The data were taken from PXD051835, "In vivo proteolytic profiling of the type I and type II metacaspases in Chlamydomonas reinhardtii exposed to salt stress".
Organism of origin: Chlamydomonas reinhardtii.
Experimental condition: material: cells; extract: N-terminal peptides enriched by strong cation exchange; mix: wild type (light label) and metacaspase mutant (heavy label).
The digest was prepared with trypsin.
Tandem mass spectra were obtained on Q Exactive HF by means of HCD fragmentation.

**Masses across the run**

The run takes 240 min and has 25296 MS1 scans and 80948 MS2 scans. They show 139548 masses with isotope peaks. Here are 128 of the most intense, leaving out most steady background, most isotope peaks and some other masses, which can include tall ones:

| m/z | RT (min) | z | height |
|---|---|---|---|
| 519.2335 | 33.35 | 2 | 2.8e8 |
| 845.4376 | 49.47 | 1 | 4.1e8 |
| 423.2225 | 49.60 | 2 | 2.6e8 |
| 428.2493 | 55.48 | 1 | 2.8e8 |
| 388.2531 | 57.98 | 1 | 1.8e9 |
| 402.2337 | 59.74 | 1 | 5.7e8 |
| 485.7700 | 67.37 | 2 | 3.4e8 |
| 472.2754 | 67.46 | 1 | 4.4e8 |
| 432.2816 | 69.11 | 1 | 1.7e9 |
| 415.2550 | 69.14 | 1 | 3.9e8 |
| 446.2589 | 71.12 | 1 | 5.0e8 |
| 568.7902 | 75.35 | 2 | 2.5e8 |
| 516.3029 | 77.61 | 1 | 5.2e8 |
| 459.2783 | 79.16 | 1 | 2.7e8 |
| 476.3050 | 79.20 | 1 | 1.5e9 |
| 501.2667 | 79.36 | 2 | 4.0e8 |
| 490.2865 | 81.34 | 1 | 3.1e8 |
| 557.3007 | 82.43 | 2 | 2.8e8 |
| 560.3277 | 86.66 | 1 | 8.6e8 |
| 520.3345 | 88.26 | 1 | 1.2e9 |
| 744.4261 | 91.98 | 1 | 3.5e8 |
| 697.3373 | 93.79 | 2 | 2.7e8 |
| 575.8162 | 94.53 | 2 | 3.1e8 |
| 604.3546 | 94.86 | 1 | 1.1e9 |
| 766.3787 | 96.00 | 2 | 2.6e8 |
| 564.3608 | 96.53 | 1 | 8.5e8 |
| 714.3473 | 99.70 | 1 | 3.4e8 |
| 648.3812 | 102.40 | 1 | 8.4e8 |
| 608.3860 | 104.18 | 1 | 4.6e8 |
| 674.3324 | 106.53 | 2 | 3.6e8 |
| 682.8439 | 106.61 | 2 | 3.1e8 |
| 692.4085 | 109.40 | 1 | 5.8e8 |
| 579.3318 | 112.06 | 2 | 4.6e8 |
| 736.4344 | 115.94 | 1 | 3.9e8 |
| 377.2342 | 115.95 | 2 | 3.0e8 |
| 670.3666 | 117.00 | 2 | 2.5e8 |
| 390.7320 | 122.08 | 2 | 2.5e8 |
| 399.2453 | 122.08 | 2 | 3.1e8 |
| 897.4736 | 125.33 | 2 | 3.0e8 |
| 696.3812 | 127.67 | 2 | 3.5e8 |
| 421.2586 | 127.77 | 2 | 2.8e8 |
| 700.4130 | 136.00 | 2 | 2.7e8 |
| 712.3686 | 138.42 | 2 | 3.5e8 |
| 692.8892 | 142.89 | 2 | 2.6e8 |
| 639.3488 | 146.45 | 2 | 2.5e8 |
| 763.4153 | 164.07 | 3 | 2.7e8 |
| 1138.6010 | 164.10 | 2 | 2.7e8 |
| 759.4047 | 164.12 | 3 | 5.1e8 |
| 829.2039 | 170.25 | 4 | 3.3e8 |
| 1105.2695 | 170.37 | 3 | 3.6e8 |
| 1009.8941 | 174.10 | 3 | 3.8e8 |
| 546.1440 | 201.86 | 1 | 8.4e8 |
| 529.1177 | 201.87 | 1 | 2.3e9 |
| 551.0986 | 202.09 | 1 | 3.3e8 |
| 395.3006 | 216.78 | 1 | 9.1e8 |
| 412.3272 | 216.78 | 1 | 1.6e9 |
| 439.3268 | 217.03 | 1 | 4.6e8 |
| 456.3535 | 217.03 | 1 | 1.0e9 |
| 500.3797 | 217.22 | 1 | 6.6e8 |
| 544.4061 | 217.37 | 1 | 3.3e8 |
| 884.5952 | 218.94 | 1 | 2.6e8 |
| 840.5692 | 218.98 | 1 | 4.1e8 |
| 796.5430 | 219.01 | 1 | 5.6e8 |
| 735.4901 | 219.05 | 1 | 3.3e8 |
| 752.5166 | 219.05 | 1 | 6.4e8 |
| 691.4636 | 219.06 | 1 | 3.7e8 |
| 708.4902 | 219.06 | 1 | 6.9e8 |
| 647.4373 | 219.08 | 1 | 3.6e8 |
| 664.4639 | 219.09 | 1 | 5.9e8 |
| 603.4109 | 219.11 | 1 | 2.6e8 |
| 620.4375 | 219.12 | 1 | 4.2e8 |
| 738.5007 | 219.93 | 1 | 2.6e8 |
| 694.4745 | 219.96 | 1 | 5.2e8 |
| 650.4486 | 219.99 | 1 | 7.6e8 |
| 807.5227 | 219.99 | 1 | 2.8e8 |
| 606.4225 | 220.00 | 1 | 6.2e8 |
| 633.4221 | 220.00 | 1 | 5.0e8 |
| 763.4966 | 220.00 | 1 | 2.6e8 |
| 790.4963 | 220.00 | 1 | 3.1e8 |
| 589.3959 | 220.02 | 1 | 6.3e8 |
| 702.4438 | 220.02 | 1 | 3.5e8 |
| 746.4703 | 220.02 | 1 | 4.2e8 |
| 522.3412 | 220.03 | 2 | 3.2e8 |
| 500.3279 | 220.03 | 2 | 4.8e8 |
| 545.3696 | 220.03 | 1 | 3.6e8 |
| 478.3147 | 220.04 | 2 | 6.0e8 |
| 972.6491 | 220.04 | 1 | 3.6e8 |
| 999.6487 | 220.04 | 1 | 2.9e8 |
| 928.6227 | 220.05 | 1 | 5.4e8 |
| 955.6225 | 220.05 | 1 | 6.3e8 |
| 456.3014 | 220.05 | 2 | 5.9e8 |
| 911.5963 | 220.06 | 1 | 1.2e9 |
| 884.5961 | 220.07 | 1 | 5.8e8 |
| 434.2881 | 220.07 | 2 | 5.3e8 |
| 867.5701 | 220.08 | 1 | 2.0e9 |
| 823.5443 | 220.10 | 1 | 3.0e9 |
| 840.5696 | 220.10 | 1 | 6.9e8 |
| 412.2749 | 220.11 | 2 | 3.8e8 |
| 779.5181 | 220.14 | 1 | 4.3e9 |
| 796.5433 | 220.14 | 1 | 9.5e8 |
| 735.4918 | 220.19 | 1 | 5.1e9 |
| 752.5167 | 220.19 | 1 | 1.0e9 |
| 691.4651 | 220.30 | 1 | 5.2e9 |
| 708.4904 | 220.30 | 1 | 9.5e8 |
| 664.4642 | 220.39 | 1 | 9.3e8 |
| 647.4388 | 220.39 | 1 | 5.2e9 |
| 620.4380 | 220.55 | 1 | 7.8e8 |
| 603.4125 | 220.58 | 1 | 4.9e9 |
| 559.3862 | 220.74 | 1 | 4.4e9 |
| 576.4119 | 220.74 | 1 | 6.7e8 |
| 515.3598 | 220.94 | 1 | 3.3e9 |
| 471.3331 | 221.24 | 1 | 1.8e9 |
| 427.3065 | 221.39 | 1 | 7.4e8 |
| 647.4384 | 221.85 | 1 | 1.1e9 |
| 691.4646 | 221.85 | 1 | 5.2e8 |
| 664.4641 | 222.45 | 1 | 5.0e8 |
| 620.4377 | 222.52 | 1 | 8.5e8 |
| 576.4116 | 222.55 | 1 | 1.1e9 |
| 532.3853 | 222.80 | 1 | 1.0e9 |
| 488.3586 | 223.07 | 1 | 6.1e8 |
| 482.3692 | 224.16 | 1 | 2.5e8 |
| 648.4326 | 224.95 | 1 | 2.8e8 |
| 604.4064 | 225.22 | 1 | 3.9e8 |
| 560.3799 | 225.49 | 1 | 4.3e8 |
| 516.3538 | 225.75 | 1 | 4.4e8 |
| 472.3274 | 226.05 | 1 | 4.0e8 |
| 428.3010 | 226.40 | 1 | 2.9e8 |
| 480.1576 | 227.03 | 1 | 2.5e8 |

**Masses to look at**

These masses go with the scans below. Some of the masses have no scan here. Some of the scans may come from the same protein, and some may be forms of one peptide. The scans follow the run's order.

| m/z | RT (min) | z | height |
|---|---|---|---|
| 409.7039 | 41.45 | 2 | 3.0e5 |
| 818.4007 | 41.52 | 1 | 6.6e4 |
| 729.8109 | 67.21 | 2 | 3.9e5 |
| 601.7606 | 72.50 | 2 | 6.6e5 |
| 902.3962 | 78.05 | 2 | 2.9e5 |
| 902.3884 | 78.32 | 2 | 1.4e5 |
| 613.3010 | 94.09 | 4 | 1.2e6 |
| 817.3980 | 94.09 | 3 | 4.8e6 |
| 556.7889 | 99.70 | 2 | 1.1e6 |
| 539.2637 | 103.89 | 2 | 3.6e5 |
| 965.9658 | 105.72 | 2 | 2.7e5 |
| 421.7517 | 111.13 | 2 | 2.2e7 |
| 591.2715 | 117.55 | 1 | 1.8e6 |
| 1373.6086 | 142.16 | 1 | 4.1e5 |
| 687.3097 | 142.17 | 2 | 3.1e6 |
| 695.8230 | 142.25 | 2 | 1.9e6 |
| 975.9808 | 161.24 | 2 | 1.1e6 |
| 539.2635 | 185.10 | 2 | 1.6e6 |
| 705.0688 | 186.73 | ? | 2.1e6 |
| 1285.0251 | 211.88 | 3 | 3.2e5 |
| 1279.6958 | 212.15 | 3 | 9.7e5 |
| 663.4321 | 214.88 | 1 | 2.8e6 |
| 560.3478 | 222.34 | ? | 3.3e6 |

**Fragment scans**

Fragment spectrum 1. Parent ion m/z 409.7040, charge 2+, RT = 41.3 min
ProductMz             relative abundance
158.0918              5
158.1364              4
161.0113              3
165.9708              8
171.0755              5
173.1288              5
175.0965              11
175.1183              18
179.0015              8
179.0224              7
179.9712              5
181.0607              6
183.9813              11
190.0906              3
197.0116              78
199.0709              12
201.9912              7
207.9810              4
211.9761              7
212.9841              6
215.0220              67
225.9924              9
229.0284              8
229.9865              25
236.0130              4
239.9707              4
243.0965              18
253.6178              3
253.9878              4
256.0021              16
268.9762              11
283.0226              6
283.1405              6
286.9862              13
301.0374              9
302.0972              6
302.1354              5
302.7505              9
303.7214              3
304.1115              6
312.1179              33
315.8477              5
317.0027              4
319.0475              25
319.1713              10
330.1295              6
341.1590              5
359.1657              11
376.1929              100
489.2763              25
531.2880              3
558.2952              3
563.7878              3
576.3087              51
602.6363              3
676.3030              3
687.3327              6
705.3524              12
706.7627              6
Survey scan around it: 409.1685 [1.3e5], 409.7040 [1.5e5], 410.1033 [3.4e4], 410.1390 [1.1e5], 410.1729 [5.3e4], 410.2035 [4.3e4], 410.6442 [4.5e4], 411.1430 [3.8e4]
Proposed peptide: [+42.0106]-AESLGGSR (very strong)
Peaks accounted for:
y1: 175.1183
y3: 319.1713
y4: 376.1929
y5: 489.2763
y6: 576.3087
y7: 705.3524
b2: 243.0965
b3: 330.1295
y1-NH3: 158.0918
y4-NH3: 359.1657
y6-H2O: 558.2952
b3-H2O: 312.1179
a3: 302.1354

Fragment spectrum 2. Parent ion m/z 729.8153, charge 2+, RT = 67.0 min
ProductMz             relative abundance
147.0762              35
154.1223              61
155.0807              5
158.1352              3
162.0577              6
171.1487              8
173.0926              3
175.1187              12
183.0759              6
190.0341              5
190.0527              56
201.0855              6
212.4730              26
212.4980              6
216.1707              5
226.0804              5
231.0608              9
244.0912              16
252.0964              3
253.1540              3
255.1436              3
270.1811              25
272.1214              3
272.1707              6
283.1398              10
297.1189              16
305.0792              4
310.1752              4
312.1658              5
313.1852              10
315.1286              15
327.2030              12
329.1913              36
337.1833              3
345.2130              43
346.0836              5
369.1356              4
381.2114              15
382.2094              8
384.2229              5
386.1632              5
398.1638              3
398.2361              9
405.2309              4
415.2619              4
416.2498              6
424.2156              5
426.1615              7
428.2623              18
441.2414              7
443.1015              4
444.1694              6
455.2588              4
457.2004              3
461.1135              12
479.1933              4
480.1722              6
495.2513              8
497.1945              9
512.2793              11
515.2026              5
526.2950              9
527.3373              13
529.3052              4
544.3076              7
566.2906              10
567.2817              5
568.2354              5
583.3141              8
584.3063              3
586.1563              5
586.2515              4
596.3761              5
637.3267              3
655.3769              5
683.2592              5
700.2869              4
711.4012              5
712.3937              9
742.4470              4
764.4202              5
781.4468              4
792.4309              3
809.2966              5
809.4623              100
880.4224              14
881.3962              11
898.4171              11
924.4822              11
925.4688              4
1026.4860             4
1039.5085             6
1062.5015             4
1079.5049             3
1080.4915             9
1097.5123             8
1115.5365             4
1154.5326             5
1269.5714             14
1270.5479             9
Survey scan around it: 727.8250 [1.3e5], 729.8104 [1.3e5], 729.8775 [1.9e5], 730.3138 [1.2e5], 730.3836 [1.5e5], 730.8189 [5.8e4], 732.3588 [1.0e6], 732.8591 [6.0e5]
Proposed peptide: [+42.0106]-M[+15.9949]DDDDPGQVVGPR (very strong)
Peaks accounted for:
y1: 175.1187
y2: 272.1707
y3: 329.1913
y4: 428.2623
y5: 527.3373
y6: 655.3769
y8: 809.4623
y8²⁺: 405.2309
y9: 924.4822
y10: 1039.5085
y11: 1154.5326
y12: 1269.5714
b1: 190.0527
b2: 305.0792
y2-NH3: 255.1436
y3-NH3: 312.1658
y8-NH3: 792.4309
b5-CH4SO: 586.1563
a1: 162.0577
internal-PGQ: 283.1398
internal-QVV: 327.2030
internal-PGQV: 382.2094
internal-GQVV: 384.2229
internal-DPGQ: 398.1638
internal-DDDD: 461.1135

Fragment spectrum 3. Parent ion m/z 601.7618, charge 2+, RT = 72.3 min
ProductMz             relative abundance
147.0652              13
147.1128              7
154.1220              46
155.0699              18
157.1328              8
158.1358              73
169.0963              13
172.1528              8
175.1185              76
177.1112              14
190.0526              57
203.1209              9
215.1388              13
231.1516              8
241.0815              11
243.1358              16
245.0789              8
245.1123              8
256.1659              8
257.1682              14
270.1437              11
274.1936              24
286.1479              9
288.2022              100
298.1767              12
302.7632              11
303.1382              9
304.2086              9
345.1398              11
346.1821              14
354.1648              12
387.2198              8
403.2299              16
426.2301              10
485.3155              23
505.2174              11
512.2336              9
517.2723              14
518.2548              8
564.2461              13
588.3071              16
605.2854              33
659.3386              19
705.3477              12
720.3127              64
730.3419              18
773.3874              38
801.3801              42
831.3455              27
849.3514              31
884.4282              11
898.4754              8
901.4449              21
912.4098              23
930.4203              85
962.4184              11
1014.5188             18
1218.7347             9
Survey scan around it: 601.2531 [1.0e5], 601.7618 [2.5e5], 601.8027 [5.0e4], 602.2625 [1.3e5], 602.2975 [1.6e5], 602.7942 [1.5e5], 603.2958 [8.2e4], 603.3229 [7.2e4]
Proposed peptide: [-17.0265]-QELEDSDDIR (very strong)
Peaks accounted for:
y1: 175.1185
y2: 288.2022
y3: 403.2299
y4: 518.2548
y5: 605.2854
y6: 720.3127
y7: 849.3514
b2: 241.0815
b3: 354.1648
y7-H2O: 831.3455

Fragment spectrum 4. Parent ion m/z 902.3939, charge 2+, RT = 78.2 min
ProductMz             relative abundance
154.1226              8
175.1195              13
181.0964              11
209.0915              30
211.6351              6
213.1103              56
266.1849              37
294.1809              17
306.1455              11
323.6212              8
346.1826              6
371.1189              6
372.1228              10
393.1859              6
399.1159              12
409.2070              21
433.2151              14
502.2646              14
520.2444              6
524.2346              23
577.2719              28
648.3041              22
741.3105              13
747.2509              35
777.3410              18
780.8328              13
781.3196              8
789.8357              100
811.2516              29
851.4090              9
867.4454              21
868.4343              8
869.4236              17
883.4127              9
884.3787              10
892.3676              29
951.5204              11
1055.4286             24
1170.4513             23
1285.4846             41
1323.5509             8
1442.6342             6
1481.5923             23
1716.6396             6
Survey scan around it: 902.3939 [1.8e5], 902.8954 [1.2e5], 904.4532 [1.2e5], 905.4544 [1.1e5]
Proposed peptide: QPPPVDDYDEAGSSGGGR (very strong)
Peaks accounted for:
y1: 175.1195
y4: 346.1826
y5: 433.2151
y6: 520.2444
y7: 577.2719
y8: 648.3041
y9: 777.3410
y10: 892.3676
y11: 1055.4286
y12: 1170.4513
y13: 1285.4846
y15: 1481.5923
y15²⁺: 741.3105
y16²⁺: 789.8357
y16-H2O²⁺: 780.8328
y16-NH3²⁺: 781.3196
b2-NH3: 209.0915
b3-NH3: 306.1455
b5-NH3: 502.2646
internal-PPV: 294.1809
internal-PPVD: 409.2070
internal-PPVDD: 524.2346

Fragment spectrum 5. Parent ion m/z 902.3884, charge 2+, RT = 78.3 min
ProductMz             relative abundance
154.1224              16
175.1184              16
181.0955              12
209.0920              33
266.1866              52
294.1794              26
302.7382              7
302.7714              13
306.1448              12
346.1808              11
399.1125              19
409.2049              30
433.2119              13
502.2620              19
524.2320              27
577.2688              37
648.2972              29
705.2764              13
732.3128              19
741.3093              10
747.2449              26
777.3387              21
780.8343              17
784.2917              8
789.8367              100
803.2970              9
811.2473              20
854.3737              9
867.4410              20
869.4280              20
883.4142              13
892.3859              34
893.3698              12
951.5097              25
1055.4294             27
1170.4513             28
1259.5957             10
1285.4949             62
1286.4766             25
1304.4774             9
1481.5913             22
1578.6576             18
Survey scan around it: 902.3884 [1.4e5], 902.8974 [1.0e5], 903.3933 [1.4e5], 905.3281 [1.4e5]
Same precursor as scan 4 and at about the same time. Recurring here: scan 4's y9, y10, y11, y12, y13, y15, y15²⁺ and y16²⁺.
Proposed peptide: QPPPVDDYDEAGSSGGGR (very strong)
Peaks accounted for:
y1: 175.1184
y4: 346.1808
y5: 433.2119
y7: 577.2688
y8: 648.2972
y9: 777.3387
y10: 892.3859
y11: 1055.4294
y12: 1170.4513
y13: 1285.4949
y15: 1481.5913
y15²⁺: 741.3093
y16: 1578.6576
y16²⁺: 789.8367
y16-H2O²⁺: 780.8343
b2-NH3: 209.0920
b3-NH3: 306.1448
b5-NH3: 502.2620
b7-NH3: 732.3128
prec-H2O²⁺: 893.3698
internal-PPV: 294.1794
internal-PPVD: 409.2049
internal-PPVDD: 524.2320

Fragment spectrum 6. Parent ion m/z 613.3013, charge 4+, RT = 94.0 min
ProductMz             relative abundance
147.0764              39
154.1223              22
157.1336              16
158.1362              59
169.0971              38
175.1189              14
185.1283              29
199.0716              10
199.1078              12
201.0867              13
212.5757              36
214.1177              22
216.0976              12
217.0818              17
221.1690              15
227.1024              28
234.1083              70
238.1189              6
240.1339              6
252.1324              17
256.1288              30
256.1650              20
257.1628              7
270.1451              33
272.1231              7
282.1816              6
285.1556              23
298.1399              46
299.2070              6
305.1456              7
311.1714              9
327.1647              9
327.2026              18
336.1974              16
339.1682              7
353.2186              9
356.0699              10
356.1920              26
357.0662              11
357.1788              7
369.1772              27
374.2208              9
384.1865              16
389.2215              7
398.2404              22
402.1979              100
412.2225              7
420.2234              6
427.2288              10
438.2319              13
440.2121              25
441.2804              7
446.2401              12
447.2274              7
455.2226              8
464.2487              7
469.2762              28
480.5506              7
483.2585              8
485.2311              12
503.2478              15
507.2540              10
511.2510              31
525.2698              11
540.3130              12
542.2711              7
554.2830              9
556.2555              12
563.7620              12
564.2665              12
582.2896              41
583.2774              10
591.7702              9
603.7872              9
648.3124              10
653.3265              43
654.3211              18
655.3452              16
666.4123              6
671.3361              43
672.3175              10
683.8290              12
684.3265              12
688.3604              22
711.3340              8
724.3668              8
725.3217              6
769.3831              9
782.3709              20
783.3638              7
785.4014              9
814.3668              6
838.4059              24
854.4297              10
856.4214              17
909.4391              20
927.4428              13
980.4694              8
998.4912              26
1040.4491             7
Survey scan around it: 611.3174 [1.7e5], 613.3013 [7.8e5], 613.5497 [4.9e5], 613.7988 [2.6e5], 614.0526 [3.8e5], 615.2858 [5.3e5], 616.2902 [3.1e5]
Proposed peptide: LAAAAAADGGSAAPEAAAAAAEPATPASQ (very strong)
Peaks accounted for:
y1: 147.0764
y2: 234.1083
y3: 305.1456
y4: 402.1979
y5: 503.2478
y7: 671.3361
b2: 185.1283
b3: 256.1650
b4: 327.2026
b5: 398.2404
b6: 469.2762
b7: 540.3130
b8: 655.3452
b10: 769.3831
b11: 856.4214
b13: 998.4912
y2-H2O: 216.0976
y2-NH3: 217.0818
y4-H2O: 384.1865
y5-H2O: 485.2311
y7-H2O: 653.3265
y8-H2O: 782.3709
b11-H2O: 838.4059
b12-H2O: 909.4391
a2: 157.1336
a4: 299.2070
a6: 441.2804
internal-AP: 169.0971
internal-TP: 199.1078
internal-EA: 201.0867
internal-AAA: 214.1177
internal-PE: 227.1024
internal-PAS-H2O: 238.1189
internal-AAP: 240.1339
internal-PAT-H2O: 252.1324
internal-PAS: 256.1288
internal-PAT: 270.1451
internal-EAA: 272.1231
internal-AAAA: 285.1556
internal-APE: 298.1399
internal-SAAP: 327.1647
internal-TPAS: 357.1788
internal-AAPE: 369.1772
internal-PATPA: 438.2319
internal-PEAAA: 440.2121
internal-PEAAAA: 511.2510
internal-PATPAS: 525.2698

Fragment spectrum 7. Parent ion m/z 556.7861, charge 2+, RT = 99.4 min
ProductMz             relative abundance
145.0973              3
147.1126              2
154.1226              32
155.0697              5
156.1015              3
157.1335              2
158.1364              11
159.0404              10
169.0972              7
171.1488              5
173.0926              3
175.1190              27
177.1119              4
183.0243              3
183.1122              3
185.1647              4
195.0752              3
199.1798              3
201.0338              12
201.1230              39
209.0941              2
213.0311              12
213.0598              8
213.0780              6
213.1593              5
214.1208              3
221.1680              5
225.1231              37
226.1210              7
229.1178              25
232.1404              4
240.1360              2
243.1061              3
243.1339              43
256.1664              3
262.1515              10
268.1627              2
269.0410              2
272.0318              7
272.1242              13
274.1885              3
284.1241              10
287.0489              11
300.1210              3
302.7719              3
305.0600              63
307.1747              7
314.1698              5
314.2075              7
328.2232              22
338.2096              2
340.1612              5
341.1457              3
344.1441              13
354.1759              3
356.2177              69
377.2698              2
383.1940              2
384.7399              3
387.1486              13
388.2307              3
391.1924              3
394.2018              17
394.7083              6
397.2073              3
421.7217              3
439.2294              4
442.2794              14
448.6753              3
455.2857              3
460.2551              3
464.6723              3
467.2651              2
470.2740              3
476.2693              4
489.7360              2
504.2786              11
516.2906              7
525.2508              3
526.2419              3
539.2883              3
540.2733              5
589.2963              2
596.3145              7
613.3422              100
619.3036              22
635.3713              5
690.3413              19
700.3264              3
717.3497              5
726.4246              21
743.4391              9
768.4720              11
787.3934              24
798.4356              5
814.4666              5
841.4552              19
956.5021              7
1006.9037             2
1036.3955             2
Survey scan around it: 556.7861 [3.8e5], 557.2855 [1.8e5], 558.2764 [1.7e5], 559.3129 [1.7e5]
Proposed peptide: [+43.0058]-DLDLPQNVR (strong)
Peaks accounted for:
y1: 175.1190
y2: 274.1885
y3: 388.2307
y4: 516.2906
y5: 613.3422
y5²⁺: 307.1747
y6: 726.4246
y7: 841.4552
b1: 159.0404
b2: 272.1242
b3: 387.1486
y5-NH3: 596.3145
internal-PQN: 340.1612
internal-PQNV: 439.2294

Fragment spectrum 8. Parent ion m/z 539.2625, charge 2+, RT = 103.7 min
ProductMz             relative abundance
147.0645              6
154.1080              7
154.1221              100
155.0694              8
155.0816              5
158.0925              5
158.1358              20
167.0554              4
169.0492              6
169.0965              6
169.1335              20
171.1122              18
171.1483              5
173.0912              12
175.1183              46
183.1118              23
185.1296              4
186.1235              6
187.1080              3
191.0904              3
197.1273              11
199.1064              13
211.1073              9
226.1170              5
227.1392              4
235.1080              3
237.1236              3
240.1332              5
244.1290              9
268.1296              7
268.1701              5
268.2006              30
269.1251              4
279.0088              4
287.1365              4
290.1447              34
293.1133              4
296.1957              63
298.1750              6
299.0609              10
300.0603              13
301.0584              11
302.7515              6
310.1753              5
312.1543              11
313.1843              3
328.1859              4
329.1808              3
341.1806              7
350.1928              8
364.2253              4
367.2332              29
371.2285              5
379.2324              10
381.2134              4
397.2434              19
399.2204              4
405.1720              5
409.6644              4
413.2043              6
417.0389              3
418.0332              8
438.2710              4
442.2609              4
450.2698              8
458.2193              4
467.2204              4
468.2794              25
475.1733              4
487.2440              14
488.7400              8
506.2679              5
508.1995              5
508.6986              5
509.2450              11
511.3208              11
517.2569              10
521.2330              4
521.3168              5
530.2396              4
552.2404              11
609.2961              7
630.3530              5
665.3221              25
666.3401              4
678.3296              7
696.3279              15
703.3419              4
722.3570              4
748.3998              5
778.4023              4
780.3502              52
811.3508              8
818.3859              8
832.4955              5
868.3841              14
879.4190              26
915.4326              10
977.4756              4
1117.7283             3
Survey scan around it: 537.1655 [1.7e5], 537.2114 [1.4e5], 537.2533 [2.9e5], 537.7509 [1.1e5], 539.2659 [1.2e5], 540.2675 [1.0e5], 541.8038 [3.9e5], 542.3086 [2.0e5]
Proposed peptide: TPVDLFDDR (very strong)
Peaks accounted for:
y1: 175.1183
y2: 290.1447
y3: 405.1720
y4: 552.2404
y5: 665.3221
y6: 780.3502
y7: 879.4190
y8²⁺: 488.7400
b2: 199.1064
b3: 298.1750
b4: 413.2043
y1-NH3: 158.0925
a2: 171.1122
internal-PVD: 312.1543
internal-VDL: 328.1859

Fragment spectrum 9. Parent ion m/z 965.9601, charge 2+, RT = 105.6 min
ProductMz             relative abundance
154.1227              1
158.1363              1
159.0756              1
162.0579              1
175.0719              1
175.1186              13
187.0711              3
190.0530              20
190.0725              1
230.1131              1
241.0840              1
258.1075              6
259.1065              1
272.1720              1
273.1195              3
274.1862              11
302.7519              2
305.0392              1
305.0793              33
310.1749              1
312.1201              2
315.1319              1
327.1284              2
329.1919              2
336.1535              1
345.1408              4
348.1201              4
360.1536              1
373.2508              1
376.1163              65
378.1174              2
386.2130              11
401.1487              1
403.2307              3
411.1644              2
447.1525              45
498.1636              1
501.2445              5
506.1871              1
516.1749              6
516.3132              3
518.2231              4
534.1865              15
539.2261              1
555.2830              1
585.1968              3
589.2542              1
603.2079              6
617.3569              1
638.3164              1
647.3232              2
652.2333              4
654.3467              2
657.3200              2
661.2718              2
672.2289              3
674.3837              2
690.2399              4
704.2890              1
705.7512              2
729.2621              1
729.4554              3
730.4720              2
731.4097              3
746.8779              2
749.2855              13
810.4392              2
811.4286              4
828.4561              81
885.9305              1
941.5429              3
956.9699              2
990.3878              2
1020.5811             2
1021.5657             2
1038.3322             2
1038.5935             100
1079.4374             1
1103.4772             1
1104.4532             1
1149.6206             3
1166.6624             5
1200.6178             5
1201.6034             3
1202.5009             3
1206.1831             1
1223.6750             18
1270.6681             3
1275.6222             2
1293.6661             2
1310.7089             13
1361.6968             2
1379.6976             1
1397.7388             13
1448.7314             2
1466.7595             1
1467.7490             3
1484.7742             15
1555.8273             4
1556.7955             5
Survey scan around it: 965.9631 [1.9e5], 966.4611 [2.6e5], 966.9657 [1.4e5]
Proposed peptide: [+42.0106]-M[+15.9949]DAASSSGQPLPGGTLEVR (very strong)
Peaks accounted for:
y1: 175.1186
y2: 274.1862
y3: 403.2307
y4: 516.3132
y5: 617.3569
y6: 674.3837
y7: 731.4097
y8: 828.4561
y9: 941.5429
y10: 1038.5935
y11: 1166.6624
y12: 1223.6750
y13: 1310.7089
y14: 1397.7388
y15: 1484.7742
y16: 1555.8273
b1: 190.0530
b2: 305.0793
b3: 376.1163
b4: 447.1525
b5: 534.1865
b10: 990.3878
b11: 1103.4772
y8-H2O: 810.4392
y8-NH3: 811.4286
y10-H2O: 1020.5811
y10-NH3: 1021.5657
y11-NH3: 1149.6206
y13-NH3: 1293.6661
y15-H2O: 1466.7595
y15-NH3: 1467.7490
b2-CH4SO: 241.0840
b3-CH4SO: 312.1201
b5-H2O: 516.1749
b6-H2O: 603.2079
b7-H2O: 690.2399
a1: 162.0579
a3: 348.1201
prec-H2O²⁺: 956.9699
internal-AS: 159.0756
internal-SS: 175.0719
internal-DA: 187.0711
internal-AAS: 230.1131
internal-DAA: 258.1075
internal-SGQ: 273.1195
internal-DAAS: 345.1408
internal-SSGQ: 360.1536

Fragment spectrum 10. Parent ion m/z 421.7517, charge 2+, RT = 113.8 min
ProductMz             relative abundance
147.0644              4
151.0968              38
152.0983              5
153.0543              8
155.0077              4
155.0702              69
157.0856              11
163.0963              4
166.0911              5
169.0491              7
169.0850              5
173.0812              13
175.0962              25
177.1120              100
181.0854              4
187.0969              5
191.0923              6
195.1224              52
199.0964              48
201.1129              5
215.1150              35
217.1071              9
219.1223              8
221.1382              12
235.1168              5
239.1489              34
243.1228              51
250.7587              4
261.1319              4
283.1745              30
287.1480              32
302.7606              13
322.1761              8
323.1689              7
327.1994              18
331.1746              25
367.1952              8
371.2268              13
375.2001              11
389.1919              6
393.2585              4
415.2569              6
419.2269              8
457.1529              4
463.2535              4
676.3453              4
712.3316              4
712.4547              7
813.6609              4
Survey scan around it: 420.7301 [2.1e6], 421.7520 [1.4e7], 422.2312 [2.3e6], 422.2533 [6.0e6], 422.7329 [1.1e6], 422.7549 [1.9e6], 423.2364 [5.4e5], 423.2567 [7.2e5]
Proposed peptide: no confident match

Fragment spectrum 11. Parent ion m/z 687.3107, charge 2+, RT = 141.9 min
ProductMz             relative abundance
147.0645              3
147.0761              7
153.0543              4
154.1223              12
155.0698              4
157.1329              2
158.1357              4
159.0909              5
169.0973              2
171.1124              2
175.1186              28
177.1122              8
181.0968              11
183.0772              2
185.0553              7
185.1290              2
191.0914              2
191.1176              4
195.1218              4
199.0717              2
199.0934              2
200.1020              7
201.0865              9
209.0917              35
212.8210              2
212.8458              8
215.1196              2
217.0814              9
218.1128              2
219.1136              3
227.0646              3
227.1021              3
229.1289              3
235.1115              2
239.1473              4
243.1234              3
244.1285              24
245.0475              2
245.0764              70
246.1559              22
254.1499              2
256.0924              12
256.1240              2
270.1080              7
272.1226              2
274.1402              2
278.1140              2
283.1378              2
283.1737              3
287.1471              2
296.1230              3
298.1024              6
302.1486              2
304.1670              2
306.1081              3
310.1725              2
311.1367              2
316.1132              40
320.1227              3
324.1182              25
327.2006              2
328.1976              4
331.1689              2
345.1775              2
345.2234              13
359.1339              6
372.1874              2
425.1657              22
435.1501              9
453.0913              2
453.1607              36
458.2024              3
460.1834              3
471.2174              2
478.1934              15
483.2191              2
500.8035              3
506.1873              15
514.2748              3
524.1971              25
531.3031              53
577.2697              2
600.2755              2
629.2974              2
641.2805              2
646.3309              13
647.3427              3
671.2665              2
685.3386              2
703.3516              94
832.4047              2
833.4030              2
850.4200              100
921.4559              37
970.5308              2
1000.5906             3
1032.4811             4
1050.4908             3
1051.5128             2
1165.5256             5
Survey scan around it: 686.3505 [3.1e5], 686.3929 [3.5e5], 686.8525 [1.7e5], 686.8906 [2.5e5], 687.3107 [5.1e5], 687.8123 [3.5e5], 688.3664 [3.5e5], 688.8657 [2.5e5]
Proposed peptide: [-17.0265]-QPDEAFGDWVAR (very strong)
Peaks accounted for:
y1: 175.1186
y2: 246.1559
y3: 345.2234
y4: 531.3031
y5: 646.3309
y6: 703.3516
y7: 850.4200
y8: 921.4559
y9: 1050.4908
y10: 1165.5256
b2: 209.0917
b3: 324.1182
b4: 453.1607
b5: 524.1971
b6: 671.2665
y2-NH3: 229.1289
y3-NH3: 328.1976
y4-NH3: 514.2748
y5-NH3: 629.2974
y6-H2O: 685.3386
y7-H2O: 832.4047
y9-H2O: 1032.4811
b3-H2O: 306.1081
b4-H2O: 435.1501
b5-H2O: 506.1873
a2: 181.0968
a3: 296.1230
a4: 425.1657
internal-VA: 171.1124
internal-EA-H2O: 183.0772
internal-AF-CO: 191.1176
internal-EA: 201.0865
internal-DE-CO: 217.0814
internal-AF: 219.1136
internal-DE-H2O: 227.0646
internal-DE: 245.0764
internal-DEA-H2O: 298.1024
internal-DEA: 316.1132
internal-FGD: 320.1227
internal-GDW: 359.1339
internal-GDWV: 458.2024
imm W: 159.0909

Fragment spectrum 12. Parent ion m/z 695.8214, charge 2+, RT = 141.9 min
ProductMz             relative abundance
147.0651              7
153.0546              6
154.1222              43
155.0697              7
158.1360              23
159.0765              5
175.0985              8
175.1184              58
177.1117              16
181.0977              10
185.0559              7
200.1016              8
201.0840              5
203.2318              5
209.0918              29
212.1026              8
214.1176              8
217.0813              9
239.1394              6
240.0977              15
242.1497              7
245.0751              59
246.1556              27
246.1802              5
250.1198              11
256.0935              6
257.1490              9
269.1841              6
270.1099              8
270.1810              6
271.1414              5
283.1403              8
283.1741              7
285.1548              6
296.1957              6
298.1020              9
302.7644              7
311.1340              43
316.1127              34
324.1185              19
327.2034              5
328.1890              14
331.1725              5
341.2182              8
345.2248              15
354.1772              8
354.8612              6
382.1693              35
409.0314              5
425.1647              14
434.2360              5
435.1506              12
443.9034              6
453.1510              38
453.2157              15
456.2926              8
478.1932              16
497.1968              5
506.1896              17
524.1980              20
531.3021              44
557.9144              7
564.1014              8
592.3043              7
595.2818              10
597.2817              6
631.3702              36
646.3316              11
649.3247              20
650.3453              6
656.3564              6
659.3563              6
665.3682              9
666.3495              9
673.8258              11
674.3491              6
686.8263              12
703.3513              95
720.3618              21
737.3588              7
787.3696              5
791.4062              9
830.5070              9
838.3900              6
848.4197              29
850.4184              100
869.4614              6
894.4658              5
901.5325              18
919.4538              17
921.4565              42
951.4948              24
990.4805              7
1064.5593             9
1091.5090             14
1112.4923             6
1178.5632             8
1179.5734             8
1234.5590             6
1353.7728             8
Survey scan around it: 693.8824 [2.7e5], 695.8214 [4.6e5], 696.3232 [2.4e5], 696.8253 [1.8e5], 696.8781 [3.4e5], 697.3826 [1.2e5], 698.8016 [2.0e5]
Against scan 11, the neutral mass is about 17.02 Da heavier. Recurring here: that scan's y1, y2, y3, y4, y5, y6, y7 and y8.
Proposed peptide: QPDEAFGDWVAR (very strong)
Peaks accounted for:
y1: 175.1184
y2: 246.1556
y3: 345.2248
y4: 531.3021
y5: 646.3316
y6: 703.3513
y7: 850.4184
y8: 921.4565
b2-NH3: 209.0918
b3-NH3: 324.1185
b5-NH3: 524.1980
internal-DEA-H2O: 298.1020
internal-DEA: 316.1127

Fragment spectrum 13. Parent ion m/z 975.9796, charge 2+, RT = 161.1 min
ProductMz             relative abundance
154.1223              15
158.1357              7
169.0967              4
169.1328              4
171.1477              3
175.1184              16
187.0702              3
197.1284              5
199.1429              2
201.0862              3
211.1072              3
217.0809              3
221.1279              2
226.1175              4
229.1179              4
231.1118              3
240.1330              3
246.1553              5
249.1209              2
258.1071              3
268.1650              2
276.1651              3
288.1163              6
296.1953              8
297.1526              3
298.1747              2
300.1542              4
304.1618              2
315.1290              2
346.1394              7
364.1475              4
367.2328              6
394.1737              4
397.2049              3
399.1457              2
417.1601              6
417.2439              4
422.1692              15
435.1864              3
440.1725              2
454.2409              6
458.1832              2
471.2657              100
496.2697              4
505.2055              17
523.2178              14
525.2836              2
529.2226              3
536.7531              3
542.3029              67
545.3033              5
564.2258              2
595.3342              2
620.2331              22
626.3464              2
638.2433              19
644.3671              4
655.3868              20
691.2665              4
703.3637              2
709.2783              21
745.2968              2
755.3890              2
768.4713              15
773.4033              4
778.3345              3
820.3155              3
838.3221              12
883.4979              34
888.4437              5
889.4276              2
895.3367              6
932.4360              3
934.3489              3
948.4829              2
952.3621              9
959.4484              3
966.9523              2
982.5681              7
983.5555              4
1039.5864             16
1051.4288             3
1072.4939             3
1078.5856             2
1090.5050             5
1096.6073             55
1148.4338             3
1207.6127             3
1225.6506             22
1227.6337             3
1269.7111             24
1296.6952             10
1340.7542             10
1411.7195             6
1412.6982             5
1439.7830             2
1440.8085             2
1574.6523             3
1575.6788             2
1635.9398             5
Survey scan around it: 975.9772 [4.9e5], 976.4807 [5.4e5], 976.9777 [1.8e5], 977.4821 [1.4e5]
Proposed peptide: QYFTDAEGGVDLLAPQAR (very strong)
Peaks accounted for:
y1: 175.1184
y2: 246.1553
y4: 471.2657
y5: 542.3029
y6: 655.3868
y7: 768.4713
y8: 883.4979
y9: 982.5681
y10: 1039.5864
y11: 1096.6073
y12: 1225.6506
y13: 1296.6952
y14: 1411.7195
y4-NH3: 454.2409
b3-NH3: 422.1692
b4-NH3: 523.2178
b5-NH3: 638.2433
b6-NH3: 709.2783
b7-NH3: 838.3221
b8-NH3: 895.3367
b9-NH3: 952.3621
b10-NH3: 1051.4288
internal-AP: 169.0967
internal-DA: 187.0702
internal-AE: 201.0862
internal-TD: 217.0809
internal-FT-CO: 221.1279
internal-PQ: 226.1175
internal-DL: 229.1179
internal-FT-H2O: 231.1118
internal-FT: 249.1209
internal-AEG: 258.1071
internal-TDA: 288.1163
internal-APQ: 297.1526
internal-AEGG: 315.1290
internal-FTD-H2O: 346.1394
internal-FTD: 364.1475
internal-TDAE: 417.1601
internal-FTDA: 435.1864

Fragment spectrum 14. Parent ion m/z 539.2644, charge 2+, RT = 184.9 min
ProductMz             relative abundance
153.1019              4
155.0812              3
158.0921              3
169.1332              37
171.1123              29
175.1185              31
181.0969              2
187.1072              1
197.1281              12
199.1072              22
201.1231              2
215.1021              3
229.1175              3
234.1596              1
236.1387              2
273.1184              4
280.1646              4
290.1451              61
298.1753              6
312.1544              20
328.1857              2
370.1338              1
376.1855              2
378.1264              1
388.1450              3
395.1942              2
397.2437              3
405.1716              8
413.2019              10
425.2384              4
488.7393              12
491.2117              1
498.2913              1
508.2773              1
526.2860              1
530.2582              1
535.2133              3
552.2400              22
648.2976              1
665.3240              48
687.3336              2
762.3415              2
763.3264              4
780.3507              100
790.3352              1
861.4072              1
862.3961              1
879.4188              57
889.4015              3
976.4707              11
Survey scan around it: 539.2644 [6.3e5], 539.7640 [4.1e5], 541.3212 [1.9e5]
The same precursor as scan 8, but 81 min later. Shared peaks include that scan's y1, y2, y3, y4, y5, y6, y7 and y8²⁺.
Proposed peptide: TPVDLFDDR (very strong)
Peaks accounted for:
y1: 175.1185
y2: 290.1451
y3: 405.1716
y4: 552.2400
y5: 665.3240
y6: 780.3507
y7: 879.4188
y8: 976.4707
y8²⁺: 488.7393
b2: 199.1072
b3: 298.1753
b4: 413.2019
b5: 526.2860
y1-NH3: 158.0921
y2-NH3: 273.1184
y3-NH3: 388.1450
y4-NH3: 535.2133
y5-NH3: 648.2976
y6-H2O: 762.3415
y6-NH3: 763.3264
y7-H2O: 861.4072
y7-NH3: 862.3961
b2-H2O: 181.0969
b3-H2O: 280.1646
b4-H2O: 395.1942
b5-H2O: 508.2773
a2: 171.1123
a5: 498.2913
prec-H2O²⁺: 530.2582
internal-PV-CO: 169.1332
internal-VD-CO: 187.1072
internal-PV: 197.1281
internal-DL-CO: 201.1231
internal-VD: 215.1021
internal-DL: 229.1175
internal-PVD: 312.1544
internal-VDL: 328.1857
internal-DLF: 376.1855
internal-FDD: 378.1264
internal-PVDL: 425.2384
internal-DLFD: 491.2117
internal-PVDLFD: 687.3336

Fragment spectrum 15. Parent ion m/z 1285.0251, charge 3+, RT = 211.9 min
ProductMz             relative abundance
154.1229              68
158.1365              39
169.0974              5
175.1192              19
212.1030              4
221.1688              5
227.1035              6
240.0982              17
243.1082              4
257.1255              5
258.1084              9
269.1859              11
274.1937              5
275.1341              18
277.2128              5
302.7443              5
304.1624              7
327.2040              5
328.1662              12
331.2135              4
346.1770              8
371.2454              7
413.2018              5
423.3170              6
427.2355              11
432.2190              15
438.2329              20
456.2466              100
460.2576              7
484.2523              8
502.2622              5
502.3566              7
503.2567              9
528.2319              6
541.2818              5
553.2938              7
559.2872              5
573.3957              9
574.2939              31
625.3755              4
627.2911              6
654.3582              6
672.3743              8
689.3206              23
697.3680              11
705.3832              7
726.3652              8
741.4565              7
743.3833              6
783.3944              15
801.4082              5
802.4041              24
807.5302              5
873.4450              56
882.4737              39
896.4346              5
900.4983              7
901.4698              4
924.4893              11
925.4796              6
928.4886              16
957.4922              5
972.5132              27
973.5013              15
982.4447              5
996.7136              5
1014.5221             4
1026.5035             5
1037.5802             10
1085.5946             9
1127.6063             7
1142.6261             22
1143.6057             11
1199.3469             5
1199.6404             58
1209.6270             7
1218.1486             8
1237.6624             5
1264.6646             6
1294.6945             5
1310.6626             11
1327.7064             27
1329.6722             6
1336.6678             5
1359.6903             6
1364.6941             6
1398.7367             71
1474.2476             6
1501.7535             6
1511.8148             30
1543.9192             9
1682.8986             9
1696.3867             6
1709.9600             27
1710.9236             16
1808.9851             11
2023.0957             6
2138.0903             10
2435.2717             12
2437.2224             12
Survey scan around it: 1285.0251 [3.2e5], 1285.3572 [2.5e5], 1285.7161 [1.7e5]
Proposed peptide: M[+15.9949]SQKPFTVGGIGAQPSLDDVVK[+70.0419]IAQGGLVALDAAGAER (weak)
Peaks accounted for:
y1: 175.1192
y2: 304.1624
y4: 432.2190
y5: 503.2567
y6: 574.2939
y7: 689.3206
y8: 802.4041
y9: 873.4450
y10: 972.5132
y11: 1085.5946
y12: 1142.6261
y13: 1199.6404
y14: 1327.7064
y15: 1398.7367
y16: 1511.8148
y17: 1709.9600
y20: 2023.0957
y24²⁺: 1218.1486
y14-NH3: 1310.6626
b9-CH4SO: 928.4886
internal-QGG: 243.1082
internal-GAQ: 257.1255
internal-DAA: 258.1084
internal-VGGI: 327.2040
internal-PFT-H2O: 328.1662
internal-PFT: 346.1770
internal-PSLD: 413.2018
internal-PFTVG: 502.2622
internal-PSLDD: 528.2319
internal-PFTVGG: 559.2872

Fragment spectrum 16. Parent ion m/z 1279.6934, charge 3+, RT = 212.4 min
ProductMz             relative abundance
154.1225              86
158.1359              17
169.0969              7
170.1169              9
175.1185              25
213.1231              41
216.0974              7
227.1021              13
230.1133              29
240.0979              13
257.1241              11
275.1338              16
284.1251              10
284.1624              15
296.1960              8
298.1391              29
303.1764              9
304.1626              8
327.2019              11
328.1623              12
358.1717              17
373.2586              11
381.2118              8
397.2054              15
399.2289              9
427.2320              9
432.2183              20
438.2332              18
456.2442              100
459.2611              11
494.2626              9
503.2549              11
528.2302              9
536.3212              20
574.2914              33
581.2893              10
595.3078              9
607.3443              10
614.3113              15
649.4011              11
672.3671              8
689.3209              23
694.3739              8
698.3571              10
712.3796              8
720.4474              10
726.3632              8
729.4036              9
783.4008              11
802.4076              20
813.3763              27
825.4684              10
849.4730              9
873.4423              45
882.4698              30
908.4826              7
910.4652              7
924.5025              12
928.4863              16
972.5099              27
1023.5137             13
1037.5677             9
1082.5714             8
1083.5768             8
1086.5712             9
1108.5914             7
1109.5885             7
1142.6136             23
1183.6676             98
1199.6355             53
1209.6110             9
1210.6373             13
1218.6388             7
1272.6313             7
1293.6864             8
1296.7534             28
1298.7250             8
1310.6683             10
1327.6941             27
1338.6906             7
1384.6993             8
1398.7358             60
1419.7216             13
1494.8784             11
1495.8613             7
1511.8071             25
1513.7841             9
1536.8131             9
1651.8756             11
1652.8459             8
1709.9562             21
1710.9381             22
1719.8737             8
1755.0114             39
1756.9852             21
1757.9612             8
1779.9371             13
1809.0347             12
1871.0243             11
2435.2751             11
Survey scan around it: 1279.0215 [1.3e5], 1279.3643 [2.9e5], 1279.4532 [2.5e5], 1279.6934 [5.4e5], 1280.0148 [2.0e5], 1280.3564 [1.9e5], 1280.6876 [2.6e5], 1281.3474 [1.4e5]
Proposed peptide: MSQKPFTVGGIGAQPSLDDVVK[+70.0419]IAQGGLVALDAAGAER (weak)
Peaks accounted for:
y1: 175.1185
y2: 304.1626
y4: 432.2183
y5: 503.2549
y6: 574.2914
y7: 689.3209
y8: 802.4076
y9: 873.4423
y10: 972.5099
y12: 1142.6136
y13: 1199.6355
y14: 1327.6941
y15: 1398.7358
y16: 1511.8071
y17: 1709.9562
y18: 1809.0347
y24: 2435.2751
y3-NH3: 358.1717
y14-NH3: 1310.6683
b14-H2O: 1384.6993
internal-GAQ: 257.1241
internal-VGGI: 327.2019
internal-PSLDD: 528.2302

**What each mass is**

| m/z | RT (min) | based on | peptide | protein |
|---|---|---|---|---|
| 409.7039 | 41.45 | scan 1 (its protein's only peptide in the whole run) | [+42.0106]-AESLGGSR | EML-like second beta-propeller domain-containing protein (A0A2K3DR49) (rests on one peptide) |
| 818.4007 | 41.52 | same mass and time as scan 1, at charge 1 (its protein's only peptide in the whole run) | [+42.0106]-AESLGGSR | EML-like second beta-propeller domain-containing protein (A0A2K3DR49) (rests on one peptide) |
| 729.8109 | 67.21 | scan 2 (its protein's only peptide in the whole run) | [+42.0106]-M[+15.9949]DDDDPGQVVGPR | protein-S-isoprenylcysteine alpha-carbonyl methylesterase (A0A2K3E3I2) (rests on one peptide) |
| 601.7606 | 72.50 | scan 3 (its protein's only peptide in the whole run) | [-17.0265]-QELEDSDDIR | Golgi apparatus protein 1 (A0A2K3D338) (rests on one peptide) |
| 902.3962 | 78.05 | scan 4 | QPPPVDDYDEAGSSGGGR | SAM domain-containing protein (A0A2K3E531) |
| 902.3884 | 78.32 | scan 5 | QPPPVDDYDEAGSSGGGR | SAM domain-containing protein (A0A2K3E531) |
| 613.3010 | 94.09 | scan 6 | LAAAAAADGGSAAPEAAAAAAEPATPASQ | Aminoacyl-transfer RNA synthetases class-II family profile domain-containing protein (A0A2K3E417) |
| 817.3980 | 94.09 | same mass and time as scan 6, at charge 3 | LAAAAAADGGSAAPEAAAAAAEPATPASQ | Aminoacyl-transfer RNA synthetases class-II family profile domain-containing protein (A0A2K3E417) |
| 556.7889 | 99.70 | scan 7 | [+43.0058]-DLDLPQNVR | PSBQ |
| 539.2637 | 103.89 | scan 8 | TPVDLFDDR | PSBQ |
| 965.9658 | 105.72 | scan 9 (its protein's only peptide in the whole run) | [+42.0106]-M[+15.9949]DAASSSGQPLPGGTLEVR | Uncharacterized protein (A0A2K3DQV2) (rests on one peptide) |
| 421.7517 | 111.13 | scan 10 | no label | - |
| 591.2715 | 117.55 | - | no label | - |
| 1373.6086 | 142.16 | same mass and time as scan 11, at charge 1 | [-17.0265]-QPDEAFGDWVAR | assimilatory sulfite reductase (ferredoxin) (A0A2K3CSG3) |
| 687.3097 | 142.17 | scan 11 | [-17.0265]-QPDEAFGDWVAR | assimilatory sulfite reductase (ferredoxin) (A0A2K3CSG3) |
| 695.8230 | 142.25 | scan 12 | QPDEAFGDWVAR | assimilatory sulfite reductase (ferredoxin) (A0A2K3CSG3) |
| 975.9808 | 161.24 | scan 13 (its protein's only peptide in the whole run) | QYFTDAEGGVDLLAPQAR | PSY (rests on one peptide) |
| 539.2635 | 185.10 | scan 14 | TPVDLFDDR | PSBQ |
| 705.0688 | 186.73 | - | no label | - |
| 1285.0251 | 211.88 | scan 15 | M[+15.9949]SQKPFTVGGIGAQPSLDDVVK[+70.0419]IAQGGLVALDAAGAER (only a guess) | Aminoacyl-transfer RNA synthetases class-II family profile domain-containing protein (A0A2K3E417), if the peptide is right |
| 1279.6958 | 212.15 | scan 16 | MSQKPFTVGGIGAQPSLDDVVK[+70.0419]IAQGGLVALDAAGAER (only a guess) | Aminoacyl-transfer RNA synthetases class-II family profile domain-containing protein (A0A2K3E417), if the peptide is right |
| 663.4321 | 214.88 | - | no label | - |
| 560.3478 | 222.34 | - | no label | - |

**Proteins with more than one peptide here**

- Scans 7, 8 and 14: 2 peptides of Oxygen-evolving enhancer protein 3, chloroplastic (PSBQ, P12852). These scans cover residues 53-61 and 76-84 of its 199 residues.